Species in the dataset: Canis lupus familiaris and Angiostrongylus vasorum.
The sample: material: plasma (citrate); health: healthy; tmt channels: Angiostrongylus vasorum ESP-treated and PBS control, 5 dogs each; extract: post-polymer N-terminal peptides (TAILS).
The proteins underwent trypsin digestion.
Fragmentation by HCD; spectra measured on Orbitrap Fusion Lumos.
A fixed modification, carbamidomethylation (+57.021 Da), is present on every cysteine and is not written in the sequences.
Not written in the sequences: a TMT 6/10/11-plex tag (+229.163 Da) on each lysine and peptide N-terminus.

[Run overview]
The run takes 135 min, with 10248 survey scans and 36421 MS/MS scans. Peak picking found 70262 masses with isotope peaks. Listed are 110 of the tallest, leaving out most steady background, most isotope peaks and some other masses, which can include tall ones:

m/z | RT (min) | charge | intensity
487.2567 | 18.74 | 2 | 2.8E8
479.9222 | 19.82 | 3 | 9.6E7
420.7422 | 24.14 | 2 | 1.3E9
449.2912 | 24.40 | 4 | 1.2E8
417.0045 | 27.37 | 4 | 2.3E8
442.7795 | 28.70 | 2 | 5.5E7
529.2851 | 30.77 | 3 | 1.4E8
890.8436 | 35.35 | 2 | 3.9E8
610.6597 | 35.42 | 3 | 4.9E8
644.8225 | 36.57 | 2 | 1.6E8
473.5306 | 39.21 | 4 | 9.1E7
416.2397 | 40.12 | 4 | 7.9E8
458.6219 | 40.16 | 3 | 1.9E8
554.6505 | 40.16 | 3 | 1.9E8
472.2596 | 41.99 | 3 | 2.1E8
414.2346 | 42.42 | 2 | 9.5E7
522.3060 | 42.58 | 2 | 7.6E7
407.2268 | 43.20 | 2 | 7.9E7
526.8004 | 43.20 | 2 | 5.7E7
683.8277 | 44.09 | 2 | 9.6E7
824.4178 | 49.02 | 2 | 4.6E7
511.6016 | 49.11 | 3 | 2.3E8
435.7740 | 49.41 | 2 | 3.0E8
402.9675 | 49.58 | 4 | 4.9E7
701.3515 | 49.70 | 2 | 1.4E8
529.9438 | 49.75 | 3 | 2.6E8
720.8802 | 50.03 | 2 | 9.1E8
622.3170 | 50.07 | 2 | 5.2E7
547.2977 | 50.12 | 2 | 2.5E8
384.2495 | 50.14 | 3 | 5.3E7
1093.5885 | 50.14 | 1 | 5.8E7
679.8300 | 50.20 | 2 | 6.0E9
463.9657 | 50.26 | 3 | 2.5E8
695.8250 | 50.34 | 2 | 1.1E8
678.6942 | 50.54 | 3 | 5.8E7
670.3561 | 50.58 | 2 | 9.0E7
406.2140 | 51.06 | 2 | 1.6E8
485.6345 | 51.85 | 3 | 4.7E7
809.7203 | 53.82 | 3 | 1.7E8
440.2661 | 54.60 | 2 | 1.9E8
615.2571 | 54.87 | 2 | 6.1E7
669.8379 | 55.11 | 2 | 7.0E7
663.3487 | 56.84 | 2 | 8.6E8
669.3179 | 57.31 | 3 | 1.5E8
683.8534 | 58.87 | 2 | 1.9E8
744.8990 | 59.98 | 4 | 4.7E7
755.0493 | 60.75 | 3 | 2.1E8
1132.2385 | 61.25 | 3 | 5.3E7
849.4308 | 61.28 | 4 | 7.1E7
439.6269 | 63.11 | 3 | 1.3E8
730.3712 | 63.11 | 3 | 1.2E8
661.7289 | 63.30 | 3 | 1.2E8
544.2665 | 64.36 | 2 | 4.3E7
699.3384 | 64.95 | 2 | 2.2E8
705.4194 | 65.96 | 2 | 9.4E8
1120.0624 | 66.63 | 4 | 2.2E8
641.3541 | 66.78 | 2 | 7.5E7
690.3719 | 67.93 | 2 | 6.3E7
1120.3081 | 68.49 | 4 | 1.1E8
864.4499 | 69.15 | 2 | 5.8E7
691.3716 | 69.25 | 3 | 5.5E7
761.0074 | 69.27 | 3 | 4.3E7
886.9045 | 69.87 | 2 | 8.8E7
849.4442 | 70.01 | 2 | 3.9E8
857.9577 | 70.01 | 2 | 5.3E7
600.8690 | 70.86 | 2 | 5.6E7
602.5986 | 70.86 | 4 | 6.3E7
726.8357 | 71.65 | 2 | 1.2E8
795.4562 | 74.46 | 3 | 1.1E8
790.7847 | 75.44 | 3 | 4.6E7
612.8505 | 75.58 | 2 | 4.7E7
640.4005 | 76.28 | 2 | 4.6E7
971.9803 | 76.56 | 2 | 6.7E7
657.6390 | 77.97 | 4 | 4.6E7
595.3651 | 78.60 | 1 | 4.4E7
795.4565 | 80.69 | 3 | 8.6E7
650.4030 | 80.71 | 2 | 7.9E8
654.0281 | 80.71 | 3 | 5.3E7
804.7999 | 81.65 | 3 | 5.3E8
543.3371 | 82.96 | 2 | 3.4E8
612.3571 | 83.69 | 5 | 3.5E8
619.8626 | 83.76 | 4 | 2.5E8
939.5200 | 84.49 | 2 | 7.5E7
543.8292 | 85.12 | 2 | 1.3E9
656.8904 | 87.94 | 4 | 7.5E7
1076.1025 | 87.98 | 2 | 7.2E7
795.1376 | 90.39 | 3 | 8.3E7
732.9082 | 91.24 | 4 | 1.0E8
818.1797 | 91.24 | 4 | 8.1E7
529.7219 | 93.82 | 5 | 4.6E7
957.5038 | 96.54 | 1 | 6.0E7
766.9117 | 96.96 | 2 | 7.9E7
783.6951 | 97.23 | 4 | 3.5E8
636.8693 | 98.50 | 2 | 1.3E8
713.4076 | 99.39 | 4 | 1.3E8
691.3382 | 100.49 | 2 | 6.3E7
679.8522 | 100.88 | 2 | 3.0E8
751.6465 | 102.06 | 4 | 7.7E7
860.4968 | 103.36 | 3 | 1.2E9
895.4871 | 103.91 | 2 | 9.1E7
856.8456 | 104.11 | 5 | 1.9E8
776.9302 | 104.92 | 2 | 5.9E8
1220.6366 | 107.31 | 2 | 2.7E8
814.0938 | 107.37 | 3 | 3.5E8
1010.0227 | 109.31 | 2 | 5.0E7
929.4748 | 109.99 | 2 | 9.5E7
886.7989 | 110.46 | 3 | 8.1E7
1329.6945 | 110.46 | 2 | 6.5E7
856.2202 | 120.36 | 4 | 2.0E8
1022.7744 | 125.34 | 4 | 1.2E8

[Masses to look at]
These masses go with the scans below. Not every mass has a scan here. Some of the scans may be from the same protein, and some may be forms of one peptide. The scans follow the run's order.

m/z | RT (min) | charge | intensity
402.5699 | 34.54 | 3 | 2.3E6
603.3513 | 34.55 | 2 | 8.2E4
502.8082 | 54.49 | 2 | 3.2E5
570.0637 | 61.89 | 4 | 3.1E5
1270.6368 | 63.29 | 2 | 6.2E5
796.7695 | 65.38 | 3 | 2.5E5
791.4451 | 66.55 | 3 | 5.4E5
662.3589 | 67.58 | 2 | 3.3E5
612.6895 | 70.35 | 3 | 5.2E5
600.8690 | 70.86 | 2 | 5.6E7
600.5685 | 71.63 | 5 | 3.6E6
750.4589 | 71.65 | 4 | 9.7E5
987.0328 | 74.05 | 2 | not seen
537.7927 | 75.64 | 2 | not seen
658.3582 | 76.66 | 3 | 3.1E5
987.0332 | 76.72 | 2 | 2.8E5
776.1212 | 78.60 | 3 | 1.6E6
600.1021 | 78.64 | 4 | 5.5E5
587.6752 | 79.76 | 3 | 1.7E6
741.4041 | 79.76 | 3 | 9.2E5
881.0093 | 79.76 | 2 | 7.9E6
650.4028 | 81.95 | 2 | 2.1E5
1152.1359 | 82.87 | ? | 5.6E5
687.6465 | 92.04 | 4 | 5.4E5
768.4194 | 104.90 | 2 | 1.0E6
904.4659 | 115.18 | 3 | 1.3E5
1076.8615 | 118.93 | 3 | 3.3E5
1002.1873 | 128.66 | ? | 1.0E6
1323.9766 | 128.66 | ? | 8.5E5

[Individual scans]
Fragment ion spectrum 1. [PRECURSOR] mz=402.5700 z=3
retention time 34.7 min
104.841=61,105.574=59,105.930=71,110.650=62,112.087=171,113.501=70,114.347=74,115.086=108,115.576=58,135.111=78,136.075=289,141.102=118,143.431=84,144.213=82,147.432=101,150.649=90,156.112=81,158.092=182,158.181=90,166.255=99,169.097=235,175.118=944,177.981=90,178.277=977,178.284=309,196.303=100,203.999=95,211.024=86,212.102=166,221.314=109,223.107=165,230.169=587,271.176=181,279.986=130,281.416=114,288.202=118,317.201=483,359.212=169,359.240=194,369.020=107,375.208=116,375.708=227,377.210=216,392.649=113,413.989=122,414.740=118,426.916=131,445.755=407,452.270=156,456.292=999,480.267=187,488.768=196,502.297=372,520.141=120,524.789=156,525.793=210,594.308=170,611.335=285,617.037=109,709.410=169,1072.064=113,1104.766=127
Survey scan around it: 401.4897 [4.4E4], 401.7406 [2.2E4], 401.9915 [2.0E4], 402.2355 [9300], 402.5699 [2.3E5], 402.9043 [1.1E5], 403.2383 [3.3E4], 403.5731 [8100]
Labelled peaks:
456.29  y4
175.12  y1
230.17  tag ion
317.20  b1
136.08  immonium Y
375.71  b4++
359.24  y3
480.27  b2
158.09  y1-NH3
271.18  y2-NH3
112.09  immonium R-NH3
594.31  b3
709.41  y6-NH3
452.27  a2
288.20  y2
Plausible peptides:
- SYNRPALR (0.99)
Source protein: Coagulation factor V (F5, A0A8C0PAQ0, Canis lupus)

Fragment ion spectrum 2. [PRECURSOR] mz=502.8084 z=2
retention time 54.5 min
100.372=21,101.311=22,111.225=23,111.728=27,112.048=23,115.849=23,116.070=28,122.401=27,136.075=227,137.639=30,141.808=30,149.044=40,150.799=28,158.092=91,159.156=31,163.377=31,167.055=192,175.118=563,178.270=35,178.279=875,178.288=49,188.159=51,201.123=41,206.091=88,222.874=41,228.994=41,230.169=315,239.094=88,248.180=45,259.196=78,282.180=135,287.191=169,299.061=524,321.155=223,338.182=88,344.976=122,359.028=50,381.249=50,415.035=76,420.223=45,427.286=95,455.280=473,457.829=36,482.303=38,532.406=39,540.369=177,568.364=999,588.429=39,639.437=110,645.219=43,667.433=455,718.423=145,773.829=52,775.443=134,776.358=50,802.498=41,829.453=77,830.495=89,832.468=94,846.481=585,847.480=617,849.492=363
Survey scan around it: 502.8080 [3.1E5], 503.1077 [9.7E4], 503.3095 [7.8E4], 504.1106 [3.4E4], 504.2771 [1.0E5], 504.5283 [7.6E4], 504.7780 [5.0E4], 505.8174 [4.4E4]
Labelled peaks:
568.36  b4
175.12  y1
455.28  b3
667.43  b5
230.17  tag ion
136.08  immonium Y
321.16  y2-NH3
540.37  a4
287.19  b1
718.42  y6
282.18  int(PAL)
639.44  a5
427.29  a3
158.09  y1-NH3
830.50  b6
338.18  y2
259.20  a1
381.25  int(PALV)
420.22  y3-NH3
802.50  a6
Plausible peptides:
- GPALVYR (0.95)
Source protein: Alpha-2-HS-glycoprotein (AHSG, A0A8C0P2U0, Canis lupus)

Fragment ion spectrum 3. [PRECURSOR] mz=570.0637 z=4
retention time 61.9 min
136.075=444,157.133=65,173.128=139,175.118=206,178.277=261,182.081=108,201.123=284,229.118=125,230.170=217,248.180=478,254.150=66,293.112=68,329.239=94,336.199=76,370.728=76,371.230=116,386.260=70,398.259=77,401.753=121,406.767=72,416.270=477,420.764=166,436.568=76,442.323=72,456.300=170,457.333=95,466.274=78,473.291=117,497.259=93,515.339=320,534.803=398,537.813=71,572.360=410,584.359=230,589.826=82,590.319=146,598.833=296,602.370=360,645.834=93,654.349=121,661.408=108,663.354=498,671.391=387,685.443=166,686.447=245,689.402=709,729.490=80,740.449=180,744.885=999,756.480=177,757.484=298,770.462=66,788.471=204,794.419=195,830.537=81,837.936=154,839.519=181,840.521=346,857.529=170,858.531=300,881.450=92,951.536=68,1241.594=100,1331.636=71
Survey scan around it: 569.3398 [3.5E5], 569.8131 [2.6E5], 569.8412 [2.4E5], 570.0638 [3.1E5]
Labelled peaks: no assignments
Plausible peptides: unassigned

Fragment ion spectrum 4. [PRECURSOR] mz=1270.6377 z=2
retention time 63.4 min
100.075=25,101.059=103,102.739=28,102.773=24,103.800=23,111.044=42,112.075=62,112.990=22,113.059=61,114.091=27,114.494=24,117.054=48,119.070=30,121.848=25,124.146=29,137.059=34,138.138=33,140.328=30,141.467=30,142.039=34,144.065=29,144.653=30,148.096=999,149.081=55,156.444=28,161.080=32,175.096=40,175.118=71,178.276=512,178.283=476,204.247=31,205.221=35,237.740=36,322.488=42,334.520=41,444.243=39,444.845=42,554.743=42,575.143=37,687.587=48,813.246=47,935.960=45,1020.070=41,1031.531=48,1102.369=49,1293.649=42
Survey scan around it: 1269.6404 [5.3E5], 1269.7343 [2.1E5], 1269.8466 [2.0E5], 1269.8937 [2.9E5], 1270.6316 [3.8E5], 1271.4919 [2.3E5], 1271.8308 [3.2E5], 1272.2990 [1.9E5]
Labelled peaks: no assignments
Plausible peptides: no confident match

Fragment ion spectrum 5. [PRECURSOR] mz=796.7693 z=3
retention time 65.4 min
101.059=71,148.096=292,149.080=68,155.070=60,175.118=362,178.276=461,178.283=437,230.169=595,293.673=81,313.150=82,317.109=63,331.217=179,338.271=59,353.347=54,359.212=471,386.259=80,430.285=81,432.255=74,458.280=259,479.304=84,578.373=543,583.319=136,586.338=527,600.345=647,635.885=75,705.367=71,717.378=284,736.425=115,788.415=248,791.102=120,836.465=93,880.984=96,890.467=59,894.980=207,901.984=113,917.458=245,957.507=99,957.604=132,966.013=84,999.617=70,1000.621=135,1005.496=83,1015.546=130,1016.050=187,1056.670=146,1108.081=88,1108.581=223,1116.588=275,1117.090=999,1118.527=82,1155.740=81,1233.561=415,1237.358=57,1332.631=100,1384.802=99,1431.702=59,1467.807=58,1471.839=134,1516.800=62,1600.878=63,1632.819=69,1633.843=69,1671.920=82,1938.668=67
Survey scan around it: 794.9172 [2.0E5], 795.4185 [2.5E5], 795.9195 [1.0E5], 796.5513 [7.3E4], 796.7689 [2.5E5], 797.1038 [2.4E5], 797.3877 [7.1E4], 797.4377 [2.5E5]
Labelled peaks:
230.17  tag ion
578.37  y9++
586.34  b3
359.21  b1
1233.56  b10
175.12  y1
717.38  b4
458.28  b2
788.42  b5
917.46  b6
1016.05  y18++ isotope
331.22  a1
1471.84  y13
1015.55  y18++
736.43  y13++
901.98  b13++
957.51  y17-NH3++
1384.80  y12
836.47  y15++
966.01  y17++
1118.53  b9
1671.92  y15
430.29  a2
1155.74  y9
635.89  y10++
432.26  y4
1600.88  y14
317.11  int(SGGD)
Plausible peptides:
- EVQMAESGGDLVKPGGSLR (0.70)
- something else (0.30)

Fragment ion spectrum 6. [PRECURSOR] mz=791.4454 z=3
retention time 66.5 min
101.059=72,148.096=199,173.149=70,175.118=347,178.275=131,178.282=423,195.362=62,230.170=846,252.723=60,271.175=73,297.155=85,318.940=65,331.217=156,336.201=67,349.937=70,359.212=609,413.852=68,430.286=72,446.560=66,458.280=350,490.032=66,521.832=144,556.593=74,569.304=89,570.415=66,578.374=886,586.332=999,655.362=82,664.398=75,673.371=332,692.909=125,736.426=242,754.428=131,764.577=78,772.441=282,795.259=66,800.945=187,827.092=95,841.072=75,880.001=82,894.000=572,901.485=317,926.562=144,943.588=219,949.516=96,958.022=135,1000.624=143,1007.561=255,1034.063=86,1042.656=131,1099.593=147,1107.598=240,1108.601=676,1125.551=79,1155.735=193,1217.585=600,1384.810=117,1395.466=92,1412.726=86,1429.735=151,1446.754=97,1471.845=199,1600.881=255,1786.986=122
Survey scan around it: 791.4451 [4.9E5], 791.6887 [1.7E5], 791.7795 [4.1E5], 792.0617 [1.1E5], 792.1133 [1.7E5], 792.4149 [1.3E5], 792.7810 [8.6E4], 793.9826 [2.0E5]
Labelled peaks:
586.33  b3
578.37  y9++
230.17  tag ion
359.21  b1
1217.59  b10
894.00  b13++
458.28  b2
175.12  y1
673.37  b4
901.49  b6
772.44  b5
1007.56  y18++
1600.88  y14
736.43  y13++
943.59  y7
1471.85  y13
1155.74  y9
800.95  y14++
331.22  a1
1429.74  b12
521.83  y8++
926.56  y7-NH3
958.02  y17++
1042.66  y8
754.43  b5-H2O
692.91  y12++
1786.99  b13
1384.81  y12
949.52  y17-NH3++
1034.06  b17-H2O++
655.36  b4-H2O
664.40  y11++
271.18  y2-NH3
430.29  a2
570.42  int(LVK)
Plausible peptides:
- EVQSVESGGDLVKPGGSLR (0.75)
- something else (0.25)

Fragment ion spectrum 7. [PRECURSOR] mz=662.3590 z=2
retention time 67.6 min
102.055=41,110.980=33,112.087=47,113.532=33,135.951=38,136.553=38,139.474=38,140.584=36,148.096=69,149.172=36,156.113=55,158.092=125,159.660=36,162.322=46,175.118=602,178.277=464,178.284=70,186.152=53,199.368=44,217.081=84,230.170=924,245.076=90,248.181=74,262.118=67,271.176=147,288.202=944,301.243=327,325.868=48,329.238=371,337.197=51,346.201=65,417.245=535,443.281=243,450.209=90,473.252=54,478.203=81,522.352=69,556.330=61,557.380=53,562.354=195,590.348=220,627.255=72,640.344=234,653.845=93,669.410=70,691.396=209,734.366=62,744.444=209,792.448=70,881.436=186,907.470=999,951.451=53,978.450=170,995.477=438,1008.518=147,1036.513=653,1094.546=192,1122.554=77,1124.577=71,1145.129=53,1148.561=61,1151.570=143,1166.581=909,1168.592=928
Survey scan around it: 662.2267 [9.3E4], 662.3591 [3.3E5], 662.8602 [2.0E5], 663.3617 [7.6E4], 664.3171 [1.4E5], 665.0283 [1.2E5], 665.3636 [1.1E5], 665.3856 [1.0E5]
Labelled peaks:
907.47  b6
288.20  y2
230.17  tag ion
1036.51  b7
175.12  y1
417.25  y3
995.48  y8
329.24  b1
301.24  a1
443.28  b2
590.35  b3
691.40  b4
562.35  a3
881.44  y7
978.45  y8-NH3
1008.52  a7
271.18  y2-NH3
158.09  y1-NH3
653.85  precursor-NH3++
245.08  int(DE)
217.08  int(TD)
792.45  b5
262.12  int(NF)
734.37  y6
112.09  immonium R-NH3
102.06  immonium E
Plausible peptides:
- VNFTTDEIR (0.99)
Source protein: Tr-type G domain-containing protein (A0A0K0CZV4, Angiostrongylus cantonensis)

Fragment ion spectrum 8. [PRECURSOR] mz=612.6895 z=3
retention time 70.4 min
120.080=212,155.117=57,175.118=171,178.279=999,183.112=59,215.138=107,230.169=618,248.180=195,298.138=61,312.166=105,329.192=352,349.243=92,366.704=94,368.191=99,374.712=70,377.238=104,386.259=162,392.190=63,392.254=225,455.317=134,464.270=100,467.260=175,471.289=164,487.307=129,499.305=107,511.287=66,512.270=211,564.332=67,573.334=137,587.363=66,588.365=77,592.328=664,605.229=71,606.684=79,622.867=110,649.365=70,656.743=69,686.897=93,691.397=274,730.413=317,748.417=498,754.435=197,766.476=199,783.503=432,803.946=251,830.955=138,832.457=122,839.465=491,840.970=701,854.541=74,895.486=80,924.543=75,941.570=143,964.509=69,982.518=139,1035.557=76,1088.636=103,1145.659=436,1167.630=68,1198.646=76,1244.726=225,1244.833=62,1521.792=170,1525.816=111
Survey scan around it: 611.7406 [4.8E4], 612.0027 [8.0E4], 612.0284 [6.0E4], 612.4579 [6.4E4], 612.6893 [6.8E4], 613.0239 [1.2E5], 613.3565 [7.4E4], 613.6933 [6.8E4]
Labelled peaks:
592.33  b3
230.17  tag ion
748.42  b5
1145.66  y9
783.50  y5
329.19  y3
730.41  y12++
691.40  b4
1244.73  y10
392.25  y5++
120.08  immonium F
766.48  y5-NH3
754.44  b10++
175.12  y1
471.29  y7++
941.57  y7
982.52  b7
573.33  y9++
455.32  int(PK)
622.87  y10++
312.17  y3-NH3
377.24  b1
1088.64  y8
464.27  b2
686.90  y11++
349.24  a1
895.49  b6
606.68  precursor-H2O+++
924.54  y7-NH3
854.54  y6
964.51  b7-H2O
564.33  a3
Plausible peptides:
- FSQVGFSAPKPGR (0.99)
Source protein: Coagulation factor V (F5, A0A8C0PAQ0, Canis lupus)

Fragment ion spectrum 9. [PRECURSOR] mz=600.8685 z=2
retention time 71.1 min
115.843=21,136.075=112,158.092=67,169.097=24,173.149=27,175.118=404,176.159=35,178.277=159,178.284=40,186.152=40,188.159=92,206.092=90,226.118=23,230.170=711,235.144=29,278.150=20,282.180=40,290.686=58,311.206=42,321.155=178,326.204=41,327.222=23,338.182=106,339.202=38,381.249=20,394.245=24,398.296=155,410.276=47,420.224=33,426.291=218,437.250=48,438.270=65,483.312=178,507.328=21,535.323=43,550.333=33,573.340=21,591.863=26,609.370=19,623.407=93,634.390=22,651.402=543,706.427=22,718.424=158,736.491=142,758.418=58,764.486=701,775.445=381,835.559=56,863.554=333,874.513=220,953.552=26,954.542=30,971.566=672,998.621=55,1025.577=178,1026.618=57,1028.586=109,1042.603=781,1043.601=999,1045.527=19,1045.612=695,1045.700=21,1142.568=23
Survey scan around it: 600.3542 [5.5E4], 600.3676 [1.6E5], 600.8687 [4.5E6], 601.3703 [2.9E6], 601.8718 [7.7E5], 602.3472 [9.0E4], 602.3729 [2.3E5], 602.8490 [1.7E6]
Relative to scan 2, the neutral mass is about 196.12 Da heavier. Shared peaks include scan 2's y1, y2 and y6. Shifted by that mass: scan 2's b1 to 483.31 (b3 here), b3 to 651.40 (b5 here), b4 to 764.49 (b6 here), b5 to 863.55 (b7 here), b6 to 1026.62 (b8 here).
Labelled peaks:
230.17  tag ion
764.49  b6
651.40  b5
175.12  y1
775.45  y7
863.55  b7
874.51  y8
426.29  b2
321.16  y2-NH3
483.31  b3
718.42  y6
398.30  a2
736.49  a6
136.08  immonium Y
338.18  y2
623.41  a5
158.09  y1-NH3
758.42  y7-NH3
1026.62  b8
835.56  a7
998.62  a8
437.25  y3
282.18  int(PAL)
339.20  int(GPAL)
420.22  y3-NH3
550.33  y4
591.86  precursor-H2O++
169.10  int(PA)
327.22  b1
226.12  int(GPA)
381.25  int(PALV)
Plausible peptides:
- PVGPALVYR (0.99)
Source protein: Alpha-2-HS-glycoprotein (AHSG, A0A8C0P2U0, Canis lupus)

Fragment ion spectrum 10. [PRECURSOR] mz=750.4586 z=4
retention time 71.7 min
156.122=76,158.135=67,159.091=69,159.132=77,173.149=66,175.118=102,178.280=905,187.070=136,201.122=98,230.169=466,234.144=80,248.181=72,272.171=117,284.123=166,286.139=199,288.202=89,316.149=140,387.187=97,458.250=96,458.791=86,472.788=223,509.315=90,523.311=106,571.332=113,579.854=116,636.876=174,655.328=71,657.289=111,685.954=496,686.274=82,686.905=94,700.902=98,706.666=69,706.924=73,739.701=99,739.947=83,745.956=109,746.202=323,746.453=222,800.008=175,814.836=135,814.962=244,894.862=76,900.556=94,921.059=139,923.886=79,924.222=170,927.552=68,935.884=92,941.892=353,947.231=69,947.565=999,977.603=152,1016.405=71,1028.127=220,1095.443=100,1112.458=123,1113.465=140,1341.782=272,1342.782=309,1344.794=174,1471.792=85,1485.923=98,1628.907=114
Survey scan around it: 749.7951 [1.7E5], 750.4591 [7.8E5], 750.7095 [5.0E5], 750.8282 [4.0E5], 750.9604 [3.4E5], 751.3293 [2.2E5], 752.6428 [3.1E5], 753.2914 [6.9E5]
Labelled peaks:
685.95  y7++
230.17  tag ion
746.20  precursor-NH3++++
814.96  b10++
472.79  b4++
746.45  precursor-NH3++++ isotope
1028.13  y13++
800.01  y9++
636.88  b7++
977.60  y12++
921.06  y11++
814.84  b13+++
272.17  y2
579.85  b6++
1628.91  b10
745.96  precursor-H2O++++
523.31  b5++
175.12  y1
1485.92  y8
700.90  b8++
458.25  y3
159.09  immonium W
927.55  b4-NH3
Plausible peptides:
- GYKHTLNQIDKVKVWPR (0.99)
Source protein: Alpha-2-HS-glycoprotein (AHSG, A0A8C0P2U0, Canis lupus)

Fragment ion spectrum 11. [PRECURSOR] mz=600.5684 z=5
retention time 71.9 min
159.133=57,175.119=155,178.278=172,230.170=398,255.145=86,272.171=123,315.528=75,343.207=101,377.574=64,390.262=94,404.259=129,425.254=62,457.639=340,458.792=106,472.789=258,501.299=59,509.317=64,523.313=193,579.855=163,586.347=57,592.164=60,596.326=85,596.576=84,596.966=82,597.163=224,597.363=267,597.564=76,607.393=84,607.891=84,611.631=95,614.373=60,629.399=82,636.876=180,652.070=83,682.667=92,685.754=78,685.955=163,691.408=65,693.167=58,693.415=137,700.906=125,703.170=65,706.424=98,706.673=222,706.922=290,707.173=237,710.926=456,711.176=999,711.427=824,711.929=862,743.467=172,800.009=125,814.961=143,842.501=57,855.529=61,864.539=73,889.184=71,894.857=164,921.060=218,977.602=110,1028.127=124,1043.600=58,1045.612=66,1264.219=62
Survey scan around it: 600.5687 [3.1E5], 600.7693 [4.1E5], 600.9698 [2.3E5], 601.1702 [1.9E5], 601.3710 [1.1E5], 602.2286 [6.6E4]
The same neutral mass as scan 10, at another charge and at about the same time. Shared peaks include that scan's b10++, y1, y2, y7++, y9++, y11++, y12++ and y13++.
Labelled peaks:
230.17  tag ion
457.64  y7+++
597.36  precursor-NH3^5 isotope
472.79  b4++
597.16  precursor-NH3^5
921.06  y11++
523.31  b5++
636.88  b7++
743.47  y8++
685.96  y7++
579.86  b6++
175.12  y1
814.96  b10++
404.26  b3++
700.91  b8++
800.01  y9++
1028.13  y13++
272.17  y2
977.60  y12++
255.15  y2-NH3
652.07  y12+++
596.97  precursor-H2O^5
685.75  y13+++
597.56  precursor-NH3^5 2nd isotope
315.53  b4+++
1045.61  b5
855.53  y10-NH3++
614.37  y11+++
Plausible peptides:
- GYKHTLNQIDKVKVWPR (0.99)
Source protein: Alpha-2-HS-glycoprotein (AHSG, A0A8C0P2U0, Canis lupus)

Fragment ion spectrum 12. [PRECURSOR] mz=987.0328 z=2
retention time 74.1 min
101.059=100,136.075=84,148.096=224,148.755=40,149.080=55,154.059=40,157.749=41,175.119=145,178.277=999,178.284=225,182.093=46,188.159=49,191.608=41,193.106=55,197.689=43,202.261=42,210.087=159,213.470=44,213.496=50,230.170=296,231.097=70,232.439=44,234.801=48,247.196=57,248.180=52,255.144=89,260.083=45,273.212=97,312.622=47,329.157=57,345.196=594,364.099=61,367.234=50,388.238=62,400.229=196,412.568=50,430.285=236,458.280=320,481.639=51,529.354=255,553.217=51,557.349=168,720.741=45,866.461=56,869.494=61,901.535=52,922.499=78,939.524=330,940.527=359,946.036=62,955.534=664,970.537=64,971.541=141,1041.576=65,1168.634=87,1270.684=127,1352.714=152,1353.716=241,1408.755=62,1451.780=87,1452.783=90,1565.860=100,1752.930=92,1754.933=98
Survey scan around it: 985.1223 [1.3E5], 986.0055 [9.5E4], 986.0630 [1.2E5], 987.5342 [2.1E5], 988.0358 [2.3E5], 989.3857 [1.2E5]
Labelled peaks:
345.20  b1
940.53  y9 isotope
939.52  y9
458.28  b2
230.17  tag ion
529.35  a3
1353.72  y13-CH4SO isotope
430.29  a2
557.35  b3
1352.71  y13-CH4SO
175.12  y1
1452.78  y14-CH4SO isotope
255.14  y2-NH3
1451.78  y14-CH4SO
1168.63  y11
922.50  y9-NH3
970.54  b7-CH4SO
869.49  b6-CH4SO
Plausible peptides:
- DIVM[+15.9949]TQTPPSLSVSPR (0.75)
- something else (0.25)
Source protein: Ig-like domain-containing protein (A0A8C0MNX0, Canis lupus), if the peptide is right

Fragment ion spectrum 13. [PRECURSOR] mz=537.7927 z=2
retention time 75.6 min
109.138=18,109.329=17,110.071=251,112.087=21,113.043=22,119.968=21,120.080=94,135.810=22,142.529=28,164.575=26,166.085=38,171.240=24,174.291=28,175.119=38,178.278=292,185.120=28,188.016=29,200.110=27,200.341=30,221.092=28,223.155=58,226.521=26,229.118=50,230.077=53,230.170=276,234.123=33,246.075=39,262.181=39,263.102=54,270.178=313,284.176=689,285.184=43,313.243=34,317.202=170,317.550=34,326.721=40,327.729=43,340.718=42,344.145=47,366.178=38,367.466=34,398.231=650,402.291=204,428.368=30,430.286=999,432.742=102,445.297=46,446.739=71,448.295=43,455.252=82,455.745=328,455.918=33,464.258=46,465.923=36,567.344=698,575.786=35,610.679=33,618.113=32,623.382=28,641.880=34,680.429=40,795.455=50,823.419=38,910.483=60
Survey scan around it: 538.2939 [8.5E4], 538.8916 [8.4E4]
Labelled peaks:
430.29  b2
567.34  b3
398.23  b5++
230.17  tag ion
110.07  immonium H
402.29  a2
317.20  b1
120.08  immonium F
455.25  b6++
446.74  b6-NH3++
263.10  y2-NH3
230.08  int(DN)
795.46  b5
229.12  int(LD)
340.72  b4++
680.43  b4
166.09  y1
366.18  int(HLD)
Plausible peptides:
- SLHLDNF (0.95)
Source protein: Coagulation factor V (F5, A0A8C0PAQ0, Canis lupus)

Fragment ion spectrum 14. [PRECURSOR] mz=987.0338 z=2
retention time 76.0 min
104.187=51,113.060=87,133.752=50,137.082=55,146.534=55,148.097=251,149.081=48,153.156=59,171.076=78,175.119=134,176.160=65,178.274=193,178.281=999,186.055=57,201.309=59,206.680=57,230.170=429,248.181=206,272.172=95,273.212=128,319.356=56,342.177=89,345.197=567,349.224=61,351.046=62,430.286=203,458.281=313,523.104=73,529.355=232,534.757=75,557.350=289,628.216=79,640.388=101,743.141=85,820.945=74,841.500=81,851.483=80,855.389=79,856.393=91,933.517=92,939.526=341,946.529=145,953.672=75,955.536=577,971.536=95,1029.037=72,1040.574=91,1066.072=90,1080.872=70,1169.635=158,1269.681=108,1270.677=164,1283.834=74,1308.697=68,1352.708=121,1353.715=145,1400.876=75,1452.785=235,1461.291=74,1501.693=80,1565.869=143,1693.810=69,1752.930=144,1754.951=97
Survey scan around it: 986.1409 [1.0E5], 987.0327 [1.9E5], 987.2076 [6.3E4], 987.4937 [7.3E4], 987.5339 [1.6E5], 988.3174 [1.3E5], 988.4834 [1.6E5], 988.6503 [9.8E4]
Labelled peaks:
345.20  b1
230.17  tag ion
939.53  y9
458.28  b2
557.35  b3
529.36  a3
430.29  a2
1270.68  y12 isotope
175.12  y1
1269.68  y12
640.39  b4-CH4SO
272.17  y2
1040.57  y10
342.18  y3-NH3
Plausible peptides:
- DIVM[+15.9949]TQTPPSLSVSPR (0.99)
Source protein: Ig-like domain-containing protein (A0A8C0MNX0, Canis lupus)

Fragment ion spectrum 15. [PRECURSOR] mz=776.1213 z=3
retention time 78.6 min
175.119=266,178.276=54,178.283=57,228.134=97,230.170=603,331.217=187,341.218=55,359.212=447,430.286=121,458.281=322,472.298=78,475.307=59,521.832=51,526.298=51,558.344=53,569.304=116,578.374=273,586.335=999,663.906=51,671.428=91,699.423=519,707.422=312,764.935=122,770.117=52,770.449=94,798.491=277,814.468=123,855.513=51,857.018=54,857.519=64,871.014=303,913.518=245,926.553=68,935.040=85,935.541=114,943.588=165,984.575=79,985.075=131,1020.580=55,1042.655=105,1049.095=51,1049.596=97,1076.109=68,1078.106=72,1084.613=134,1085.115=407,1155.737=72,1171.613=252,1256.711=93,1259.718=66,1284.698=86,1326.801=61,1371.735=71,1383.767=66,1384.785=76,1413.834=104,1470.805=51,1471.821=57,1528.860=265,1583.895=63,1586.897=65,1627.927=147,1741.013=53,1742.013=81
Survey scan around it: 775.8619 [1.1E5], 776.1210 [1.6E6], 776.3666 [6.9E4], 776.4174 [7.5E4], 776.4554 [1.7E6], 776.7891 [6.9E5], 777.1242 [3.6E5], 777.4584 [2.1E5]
Labelled peaks:
586.34  b3
230.17  tag ion
699.42  b4
359.21  b1
458.28  b2
871.01  b13++
798.49  b5
578.37  y9++
175.12  y1
1528.86  y14
1171.61  b10
331.22  a1
943.59  y7
1627.93  y15
985.08  y18++ isotope
814.47  y15++
764.94  y14++
430.29  a2
935.54  y17++ isotope
1042.66  y8
228.13  int(VQ)
770.45  precursor-NH3+++
1256.71  a11
671.43  a4
1284.70  b11
935.04  y17++
1742.01  b13 isotope
984.58  y18++
472.30  y7++
1155.74  y9
926.55  y7-NH3
1383.77  b12
341.22  int(VQL)
1741.01  b13
558.34  a3
770.12  precursor-H2O+++
521.83  y8++
855.51  b6
Plausible peptides:
- EVQLVGSGGDLVKPGGSLR (0.75)
- something else (0.25)

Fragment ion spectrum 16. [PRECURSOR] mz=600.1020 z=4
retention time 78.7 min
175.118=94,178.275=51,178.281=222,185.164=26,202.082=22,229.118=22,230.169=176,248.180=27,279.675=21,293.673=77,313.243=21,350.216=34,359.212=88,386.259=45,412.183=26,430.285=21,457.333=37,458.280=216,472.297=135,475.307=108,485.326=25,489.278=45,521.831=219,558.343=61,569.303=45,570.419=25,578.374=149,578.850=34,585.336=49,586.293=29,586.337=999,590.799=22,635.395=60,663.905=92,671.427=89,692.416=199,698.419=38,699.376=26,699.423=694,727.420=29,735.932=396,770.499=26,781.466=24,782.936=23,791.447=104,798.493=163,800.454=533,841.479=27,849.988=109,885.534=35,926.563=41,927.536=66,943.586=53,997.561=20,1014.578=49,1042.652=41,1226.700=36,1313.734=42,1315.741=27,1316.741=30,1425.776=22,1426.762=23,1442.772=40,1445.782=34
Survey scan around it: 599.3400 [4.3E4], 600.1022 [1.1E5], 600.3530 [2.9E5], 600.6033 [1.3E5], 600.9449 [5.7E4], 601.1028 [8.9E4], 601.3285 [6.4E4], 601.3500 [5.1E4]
Labelled peaks:
586.34  b3
699.42  b4
230.17  tag ion
472.30  b2
175.12  y1
671.43  a4
359.21  b1
558.34  a3
Plausible peptides:
- EINLNN[+0.9840]MKRTPIPQIR at M+1 (0.15)
- EINLNNMKRTPIPQ[+0.9840]IR at M+1 (0.10)
- ENLKVLSVKFDDM[+15.9949]R (0.10)
- EINLN[+0.9840]NMKRTPIPQIR at M+1 (0.05)
- something else (0.60)
Source protein: Tropomodulin (A0A0K0DLP2, Angiostrongylus cantonensis), if the peptide is right

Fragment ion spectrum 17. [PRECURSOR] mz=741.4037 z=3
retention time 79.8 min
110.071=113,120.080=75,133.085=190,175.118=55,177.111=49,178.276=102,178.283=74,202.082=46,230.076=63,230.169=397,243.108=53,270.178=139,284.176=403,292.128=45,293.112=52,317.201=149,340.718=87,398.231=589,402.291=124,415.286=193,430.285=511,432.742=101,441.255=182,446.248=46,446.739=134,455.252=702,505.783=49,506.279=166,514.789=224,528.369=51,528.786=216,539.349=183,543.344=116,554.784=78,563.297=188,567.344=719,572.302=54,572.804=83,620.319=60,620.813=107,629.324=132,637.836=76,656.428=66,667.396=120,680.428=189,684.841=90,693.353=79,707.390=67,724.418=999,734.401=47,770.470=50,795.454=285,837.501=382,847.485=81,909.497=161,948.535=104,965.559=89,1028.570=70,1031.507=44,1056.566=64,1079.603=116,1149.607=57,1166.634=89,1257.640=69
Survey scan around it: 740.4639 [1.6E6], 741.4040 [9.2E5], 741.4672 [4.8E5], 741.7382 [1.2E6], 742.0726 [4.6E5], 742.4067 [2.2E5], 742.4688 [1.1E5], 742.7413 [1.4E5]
Compared with scan 13, this peptide measures about 1147.62 Da heavier. Shared peaks include scan 13's b1, b2, b3, b4, b4++, b5, b5++ and b6++.
Labelled peaks:
724.42  y4
567.34  b3
455.25  b6++
398.23  b5++
430.29  b2
284.18  b3++
230.17  tag ion
837.50  y5
795.45  b5
528.79  b7++
415.29  int(GK)
680.43  b4
563.30  b8-H2O++
539.35  a3
909.50  b6
317.20  b1
446.74  b6-NH3++
629.32  b9++
402.29  a2
667.40  y3
543.34  int(GKQ)
1079.60  y7
110.07  immonium H
620.81  b9-NH3++
948.54  y6-NH3
684.84  b10-NH3++
965.56  y6
1166.63  y8
340.72  b4++
693.35  b10++
120.08  immonium F
1028.57  a7
1257.64  b9
707.39  y4-NH3
656.43  int(QIGK)
1056.57  b7
230.08  int(DN)
620.32  b9-H2O++
1149.61  y8-NH3
572.30  b8++
243.11  int(NQ)
293.11  y2-NH3
528.37  int(IGK)
202.08  int(SN)
446.25  b6-H2O++
292.13  y2-H2O
Plausible peptides:
- SLHLDNFSNQIGKQY (0.99)
Source protein: Coagulation factor V (F5, A0A8C0PAQ0, Canis lupus)

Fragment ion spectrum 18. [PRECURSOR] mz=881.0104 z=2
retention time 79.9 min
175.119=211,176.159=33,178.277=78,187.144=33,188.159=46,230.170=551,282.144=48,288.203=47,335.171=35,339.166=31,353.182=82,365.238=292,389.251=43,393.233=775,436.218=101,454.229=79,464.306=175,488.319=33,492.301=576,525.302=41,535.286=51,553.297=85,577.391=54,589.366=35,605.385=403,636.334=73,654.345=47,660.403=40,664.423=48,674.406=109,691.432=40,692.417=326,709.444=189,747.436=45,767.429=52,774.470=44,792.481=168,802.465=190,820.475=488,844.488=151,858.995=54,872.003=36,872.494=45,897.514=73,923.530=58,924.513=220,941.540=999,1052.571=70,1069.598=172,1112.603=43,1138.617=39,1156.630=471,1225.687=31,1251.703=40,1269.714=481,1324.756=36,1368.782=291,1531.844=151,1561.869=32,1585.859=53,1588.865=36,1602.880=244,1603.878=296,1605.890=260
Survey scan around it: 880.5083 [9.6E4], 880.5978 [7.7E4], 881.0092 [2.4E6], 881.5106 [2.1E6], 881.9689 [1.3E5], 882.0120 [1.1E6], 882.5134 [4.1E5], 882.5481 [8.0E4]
Labelled peaks:
941.54  y9
393.23  b1
492.30  b2
230.17  tag ion
820.48  b5
1269.71  y12
1156.63  y11
605.39  b3
692.42  b4
365.24  a1
1368.78  y13
924.51  y9-NH3
175.12  y1
802.47  b5-H2O
464.31  a2
1069.60  y10
792.48  a5
844.49  y8
674.41  b4-H2O
553.30  int(PPSATV)
353.18  int(PPSA)
454.23  int(PPSAT)
1052.57  y10-NH3
923.53  y9-H2O
577.39  a3
282.14  int(PPS)
664.42  a4
288.20  y2
872.49  precursor-NH3++
747.44  y7
389.25  y3
660.40  y6
1251.70  y12-H2O
1138.62  y11-H2O
872.00  precursor-H2O++
589.37  y5
488.32  y4
Plausible peptides:
- YVLSQPPSATVTLR (0.99)
Source protein: Ig-like domain-containing protein (A0A8C0P237, Canis lupus)

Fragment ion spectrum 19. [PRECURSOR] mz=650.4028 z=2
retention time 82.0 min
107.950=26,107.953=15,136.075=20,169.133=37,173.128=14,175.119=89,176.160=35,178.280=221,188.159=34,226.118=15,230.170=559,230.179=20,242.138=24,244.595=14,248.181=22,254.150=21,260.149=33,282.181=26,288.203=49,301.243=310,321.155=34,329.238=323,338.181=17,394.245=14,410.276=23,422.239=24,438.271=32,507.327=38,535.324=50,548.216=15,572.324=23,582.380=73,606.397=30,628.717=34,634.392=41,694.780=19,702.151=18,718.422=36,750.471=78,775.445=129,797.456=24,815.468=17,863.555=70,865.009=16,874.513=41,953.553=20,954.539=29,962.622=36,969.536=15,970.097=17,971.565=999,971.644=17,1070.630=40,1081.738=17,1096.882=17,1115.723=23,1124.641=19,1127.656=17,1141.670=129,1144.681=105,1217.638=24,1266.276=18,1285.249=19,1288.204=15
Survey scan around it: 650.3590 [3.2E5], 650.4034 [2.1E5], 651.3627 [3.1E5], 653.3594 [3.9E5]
Against scan 9, the neutral mass is about 99.07 Da heavier. Shared peaks include scan 9's y1, y2, y6, y7 and y8. Moved by the same mass: that scan's b3 to 582.38 (b4 here), b5 to 750.47 (b6 here), b6 to 863.56 (b7 here), b7 to 962.62 (b8 here).
Labelled peaks:
971.57  y9
230.17  tag ion
329.24  b1
301.24  a1
775.45  y7
175.12  y1
750.47  b6
582.38  b4
863.56  b7
535.32  int(PVGPAL)
874.51  y8
718.42  y6
962.62  b8
321.16  y2-NH3
954.54  y9-NH3
282.18  int(PAL)
422.24  int(PVGPA)
254.15  int(PVG)
136.08  immonium Y
338.18  y2
226.12  int(GPA)
Plausible peptides:
- VPVGPALVYR (0.99)
Source protein: Alpha-2-HS-glycoprotein (AHSG, A0A8C0P2U0, Canis lupus)

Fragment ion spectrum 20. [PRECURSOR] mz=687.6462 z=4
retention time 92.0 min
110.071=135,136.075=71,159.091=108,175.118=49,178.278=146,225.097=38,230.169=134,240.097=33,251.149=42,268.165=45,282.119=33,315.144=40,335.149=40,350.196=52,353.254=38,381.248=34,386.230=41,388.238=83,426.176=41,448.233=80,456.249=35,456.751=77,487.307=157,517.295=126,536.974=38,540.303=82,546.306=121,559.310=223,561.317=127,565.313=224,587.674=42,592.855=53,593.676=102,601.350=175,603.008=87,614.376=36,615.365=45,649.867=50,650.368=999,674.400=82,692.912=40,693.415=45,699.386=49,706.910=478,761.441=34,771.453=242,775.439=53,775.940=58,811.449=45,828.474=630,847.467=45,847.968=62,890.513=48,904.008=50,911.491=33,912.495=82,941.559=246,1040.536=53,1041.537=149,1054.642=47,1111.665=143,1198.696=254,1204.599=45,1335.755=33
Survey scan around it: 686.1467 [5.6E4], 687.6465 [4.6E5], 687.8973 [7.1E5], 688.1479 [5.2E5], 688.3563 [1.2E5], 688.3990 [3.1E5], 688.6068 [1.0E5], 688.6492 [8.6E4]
Labelled peaks:
650.37  b8++
828.47  y7
706.91  b9++
1198.70  y11
941.56  y8
771.45  y6
565.31  b12+++
601.35  b4
487.31  b3
1111.67  y10
110.07  immonium H
230.17  tag ion
561.32  y4
517.30  b10+++
546.31  b11+++
603.01  b13+++
388.24  b2
674.40  y5
448.23  y3
847.97  b12++ isotope
775.94  b10++ isotope
775.44  b10++
592.86  b7++
904.01  b13++
699.39  int(PEKD)
175.12  y1
1054.64  y9
811.45  y7-NH3
847.47  b12++
268.17  int(IGP)
251.15  int(IH)
386.23  y6++
335.15  y2
225.10  int(HS)
381.25  int(LIGP)
282.12  int(HSG)
1335.76  y12
Plausible peptides:
- SAVNPEKDIHSGLIGPLLICR (0.99)
Source protein: Coagulation factor V (F5, A0A8C0PAQ0, Canis lupus)

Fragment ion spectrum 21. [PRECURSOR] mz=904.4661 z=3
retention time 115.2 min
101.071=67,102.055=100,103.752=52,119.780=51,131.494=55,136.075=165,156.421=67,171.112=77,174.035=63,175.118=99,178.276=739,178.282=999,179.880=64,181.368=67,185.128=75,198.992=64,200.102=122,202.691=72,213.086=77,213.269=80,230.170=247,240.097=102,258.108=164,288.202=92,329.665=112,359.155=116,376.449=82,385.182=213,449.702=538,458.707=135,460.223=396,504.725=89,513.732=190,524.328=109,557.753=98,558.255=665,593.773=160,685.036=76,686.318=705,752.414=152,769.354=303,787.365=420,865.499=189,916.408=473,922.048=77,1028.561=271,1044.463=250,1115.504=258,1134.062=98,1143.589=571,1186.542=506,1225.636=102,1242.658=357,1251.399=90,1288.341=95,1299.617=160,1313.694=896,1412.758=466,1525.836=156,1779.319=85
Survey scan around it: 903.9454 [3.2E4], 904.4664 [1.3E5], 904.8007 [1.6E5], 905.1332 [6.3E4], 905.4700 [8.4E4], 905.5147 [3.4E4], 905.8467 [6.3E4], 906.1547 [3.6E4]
Labelled peaks:
1313.69  y11
686.32  b4
1143.59  y9
1186.54  b9
916.41  b6
1412.76  y12
787.37  b5
460.22  b2
1242.66  y10
769.35  b5-H2O
1028.56  y8
1115.50  b8
1044.46  b7
230.17  tag ion
865.50  y7
136.08  immonium Y
258.11  int(EQ)
1299.62  b10
1525.84  y13
752.41  y6
200.10  int(QA)
359.16  int(TEQ)
524.33  y4
1225.64  y10-NH3
240.10  int(EQ-H2O)
102.06  immonium E
175.12  y1
288.20  y2
171.11  int(VA)
213.09  int(DP)
185.13  int(AL)
101.07  immonium Q
Plausible peptides:
- DDPETEQAALVAVDYINNHVLR (0.99)
Source protein: Alpha-2-HS-glycoprotein (AHSG, A0A8C0P2U0, Canis lupus)

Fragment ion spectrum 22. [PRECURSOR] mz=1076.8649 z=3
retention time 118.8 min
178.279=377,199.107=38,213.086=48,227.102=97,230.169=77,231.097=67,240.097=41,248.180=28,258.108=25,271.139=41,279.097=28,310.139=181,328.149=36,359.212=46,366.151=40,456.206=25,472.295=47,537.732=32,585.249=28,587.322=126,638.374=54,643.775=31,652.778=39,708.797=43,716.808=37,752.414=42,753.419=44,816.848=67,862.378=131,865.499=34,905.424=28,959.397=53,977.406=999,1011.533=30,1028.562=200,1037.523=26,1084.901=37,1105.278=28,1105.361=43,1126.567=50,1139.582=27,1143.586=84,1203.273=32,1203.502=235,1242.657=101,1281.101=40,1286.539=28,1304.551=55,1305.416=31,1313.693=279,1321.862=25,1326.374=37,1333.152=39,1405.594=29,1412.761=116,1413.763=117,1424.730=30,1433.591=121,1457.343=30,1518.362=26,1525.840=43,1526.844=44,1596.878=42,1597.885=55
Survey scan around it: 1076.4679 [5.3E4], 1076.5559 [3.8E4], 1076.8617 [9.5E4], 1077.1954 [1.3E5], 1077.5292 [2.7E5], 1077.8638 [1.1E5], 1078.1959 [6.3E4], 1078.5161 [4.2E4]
Relative to scan 21, the neutral mass is about 517.20 Da heavier. Recurring here: scan 21's y6, y7, y8, y9, y10, y11, y12 and y13. Shifted by that mass: that scan's b2 to 977.41 (b6 here), b4 to 1203.50 (b8 here), b5 to 1304.55 (b9 here), b6 to 1433.59 (b10 here).
Labelled peaks:
977.41  b6
1313.69  y11
1203.50  b8
1028.56  y8
310.14  int(PET-H2O)
862.38  b5
587.32  b3
1433.59  b10
1413.76  y12 isotope
1412.76  y12
1242.66  y10
227.10  int(PE)
1143.59  y9
230.17  tag ion
231.10  int(ET)
1597.89  y14 isotope
1304.55  b9
638.37  y5
959.40  b6-H2O
213.09  int(DP)
472.30  b2
359.21  b1
1526.84  y13 isotope
1525.84  y13
752.41  y6
1596.88  y14
240.10  int(EQ-H2O)
271.14  int(QAA)
366.15  int(NNH)
199.11  int(PE-CO)
328.15  int(PET)
865.50  y7
1011.53  y8-NH3
1405.59  a10
585.25  int(PETEQ)
279.10  int(DY)
1286.54  b9-H2O
258.11  int(EQ)
Plausible peptides:
- ELDCDDPETEQAALVAVDYINNHVLR (0.99)
Source protein: Alpha-2-HS-glycoprotein (AHSG, A0A8C0P2U0, Canis lupus)

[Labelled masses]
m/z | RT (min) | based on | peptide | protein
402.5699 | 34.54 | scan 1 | SYNRPALR | Coagulation factor V (A0A8C0PAQ0)
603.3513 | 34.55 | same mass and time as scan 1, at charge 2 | SYNRPALR | Coagulation factor V (A0A8C0PAQ0)
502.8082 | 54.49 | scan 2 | GPALVYR | AHSG
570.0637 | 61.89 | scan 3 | no label | -
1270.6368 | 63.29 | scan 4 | no label | -
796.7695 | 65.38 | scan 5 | EVQMAESGGDLVKPGGSLR (uncertain) | -
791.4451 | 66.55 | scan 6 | EVQSVESGGDLVKPGGSLR (uncertain) | -
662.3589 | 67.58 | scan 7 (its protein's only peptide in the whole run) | VNFTTDEIR | Tr-type G domain-containing protein (A0A0K0CZV4) (rests on one peptide)
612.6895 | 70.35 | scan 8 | FSQVGFSAPKPGR | Coagulation factor V (A0A8C0PAQ0)
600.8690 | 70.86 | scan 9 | PVGPALVYR | AHSG
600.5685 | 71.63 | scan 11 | GYKHTLNQIDKVKVWPR | AHSG
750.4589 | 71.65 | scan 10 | GYKHTLNQIDKVKVWPR | AHSG
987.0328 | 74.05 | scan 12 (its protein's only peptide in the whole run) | DIVM[+15.9949]TQTPPSLSVSPR (uncertain) | Ig-like domain-containing protein (A0A8C0MNX0), if the peptide is right (rests on one peptide)
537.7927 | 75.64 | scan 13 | SLHLDNF | Coagulation factor V (A0A8C0PAQ0)
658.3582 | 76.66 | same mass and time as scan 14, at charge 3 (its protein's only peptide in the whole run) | DIVM[+15.9949]TQTPPSLSVSPR | Ig-like domain-containing protein (A0A8C0MNX0) (rests on one peptide)
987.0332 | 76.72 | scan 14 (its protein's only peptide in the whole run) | DIVM[+15.9949]TQTPPSLSVSPR | Ig-like domain-containing protein (A0A8C0MNX0) (rests on one peptide)
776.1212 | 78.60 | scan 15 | EVQLVGSGGDLVKPGGSLR (uncertain) | -
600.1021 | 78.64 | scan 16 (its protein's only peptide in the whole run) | EINLNN[+0.9840]MKRTPIPQIR at M+1 (only a guess) | Tropomodulin (A0A0K0DLP2), if the peptide is right (rests on one peptide)
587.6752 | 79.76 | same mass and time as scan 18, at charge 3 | YVLSQPPSATVTLR | Ig-like domain-containing protein (A0A8C0P237)
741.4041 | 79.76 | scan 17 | SLHLDNFSNQIGKQY | Coagulation factor V (A0A8C0PAQ0)
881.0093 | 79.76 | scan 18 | YVLSQPPSATVTLR | Ig-like domain-containing protein (A0A8C0P237)
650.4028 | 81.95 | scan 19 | VPVGPALVYR | AHSG
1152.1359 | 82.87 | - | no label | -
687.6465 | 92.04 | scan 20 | SAVNPEKDIHSGLIGPLLICR | Coagulation factor V (A0A8C0PAQ0)
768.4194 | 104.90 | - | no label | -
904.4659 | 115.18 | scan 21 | DDPETEQAALVAVDYINNHVLR | AHSG
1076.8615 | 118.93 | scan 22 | ELDCDDPETEQAALVAVDYINNHVLR | AHSG
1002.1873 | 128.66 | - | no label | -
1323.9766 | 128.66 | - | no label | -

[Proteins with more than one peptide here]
- Scans 1, 8, 13, 17 and 20: 5 peptides of Coagulation factor V (F5, A0A8C0PAQ0, Canis lupus). These scans cover residues 377-391, 877-889, 1864-1884 and 2181-2188 of its 2357 residues.
- Scans 2, 9, 10, 11, 19, 21 and 22: 6 peptides of Alpha-2-HS-glycoprotein (AHSG, A0A8C0P2U0, Canis lupus). These scans cover residues 19-71 of its 365 residues.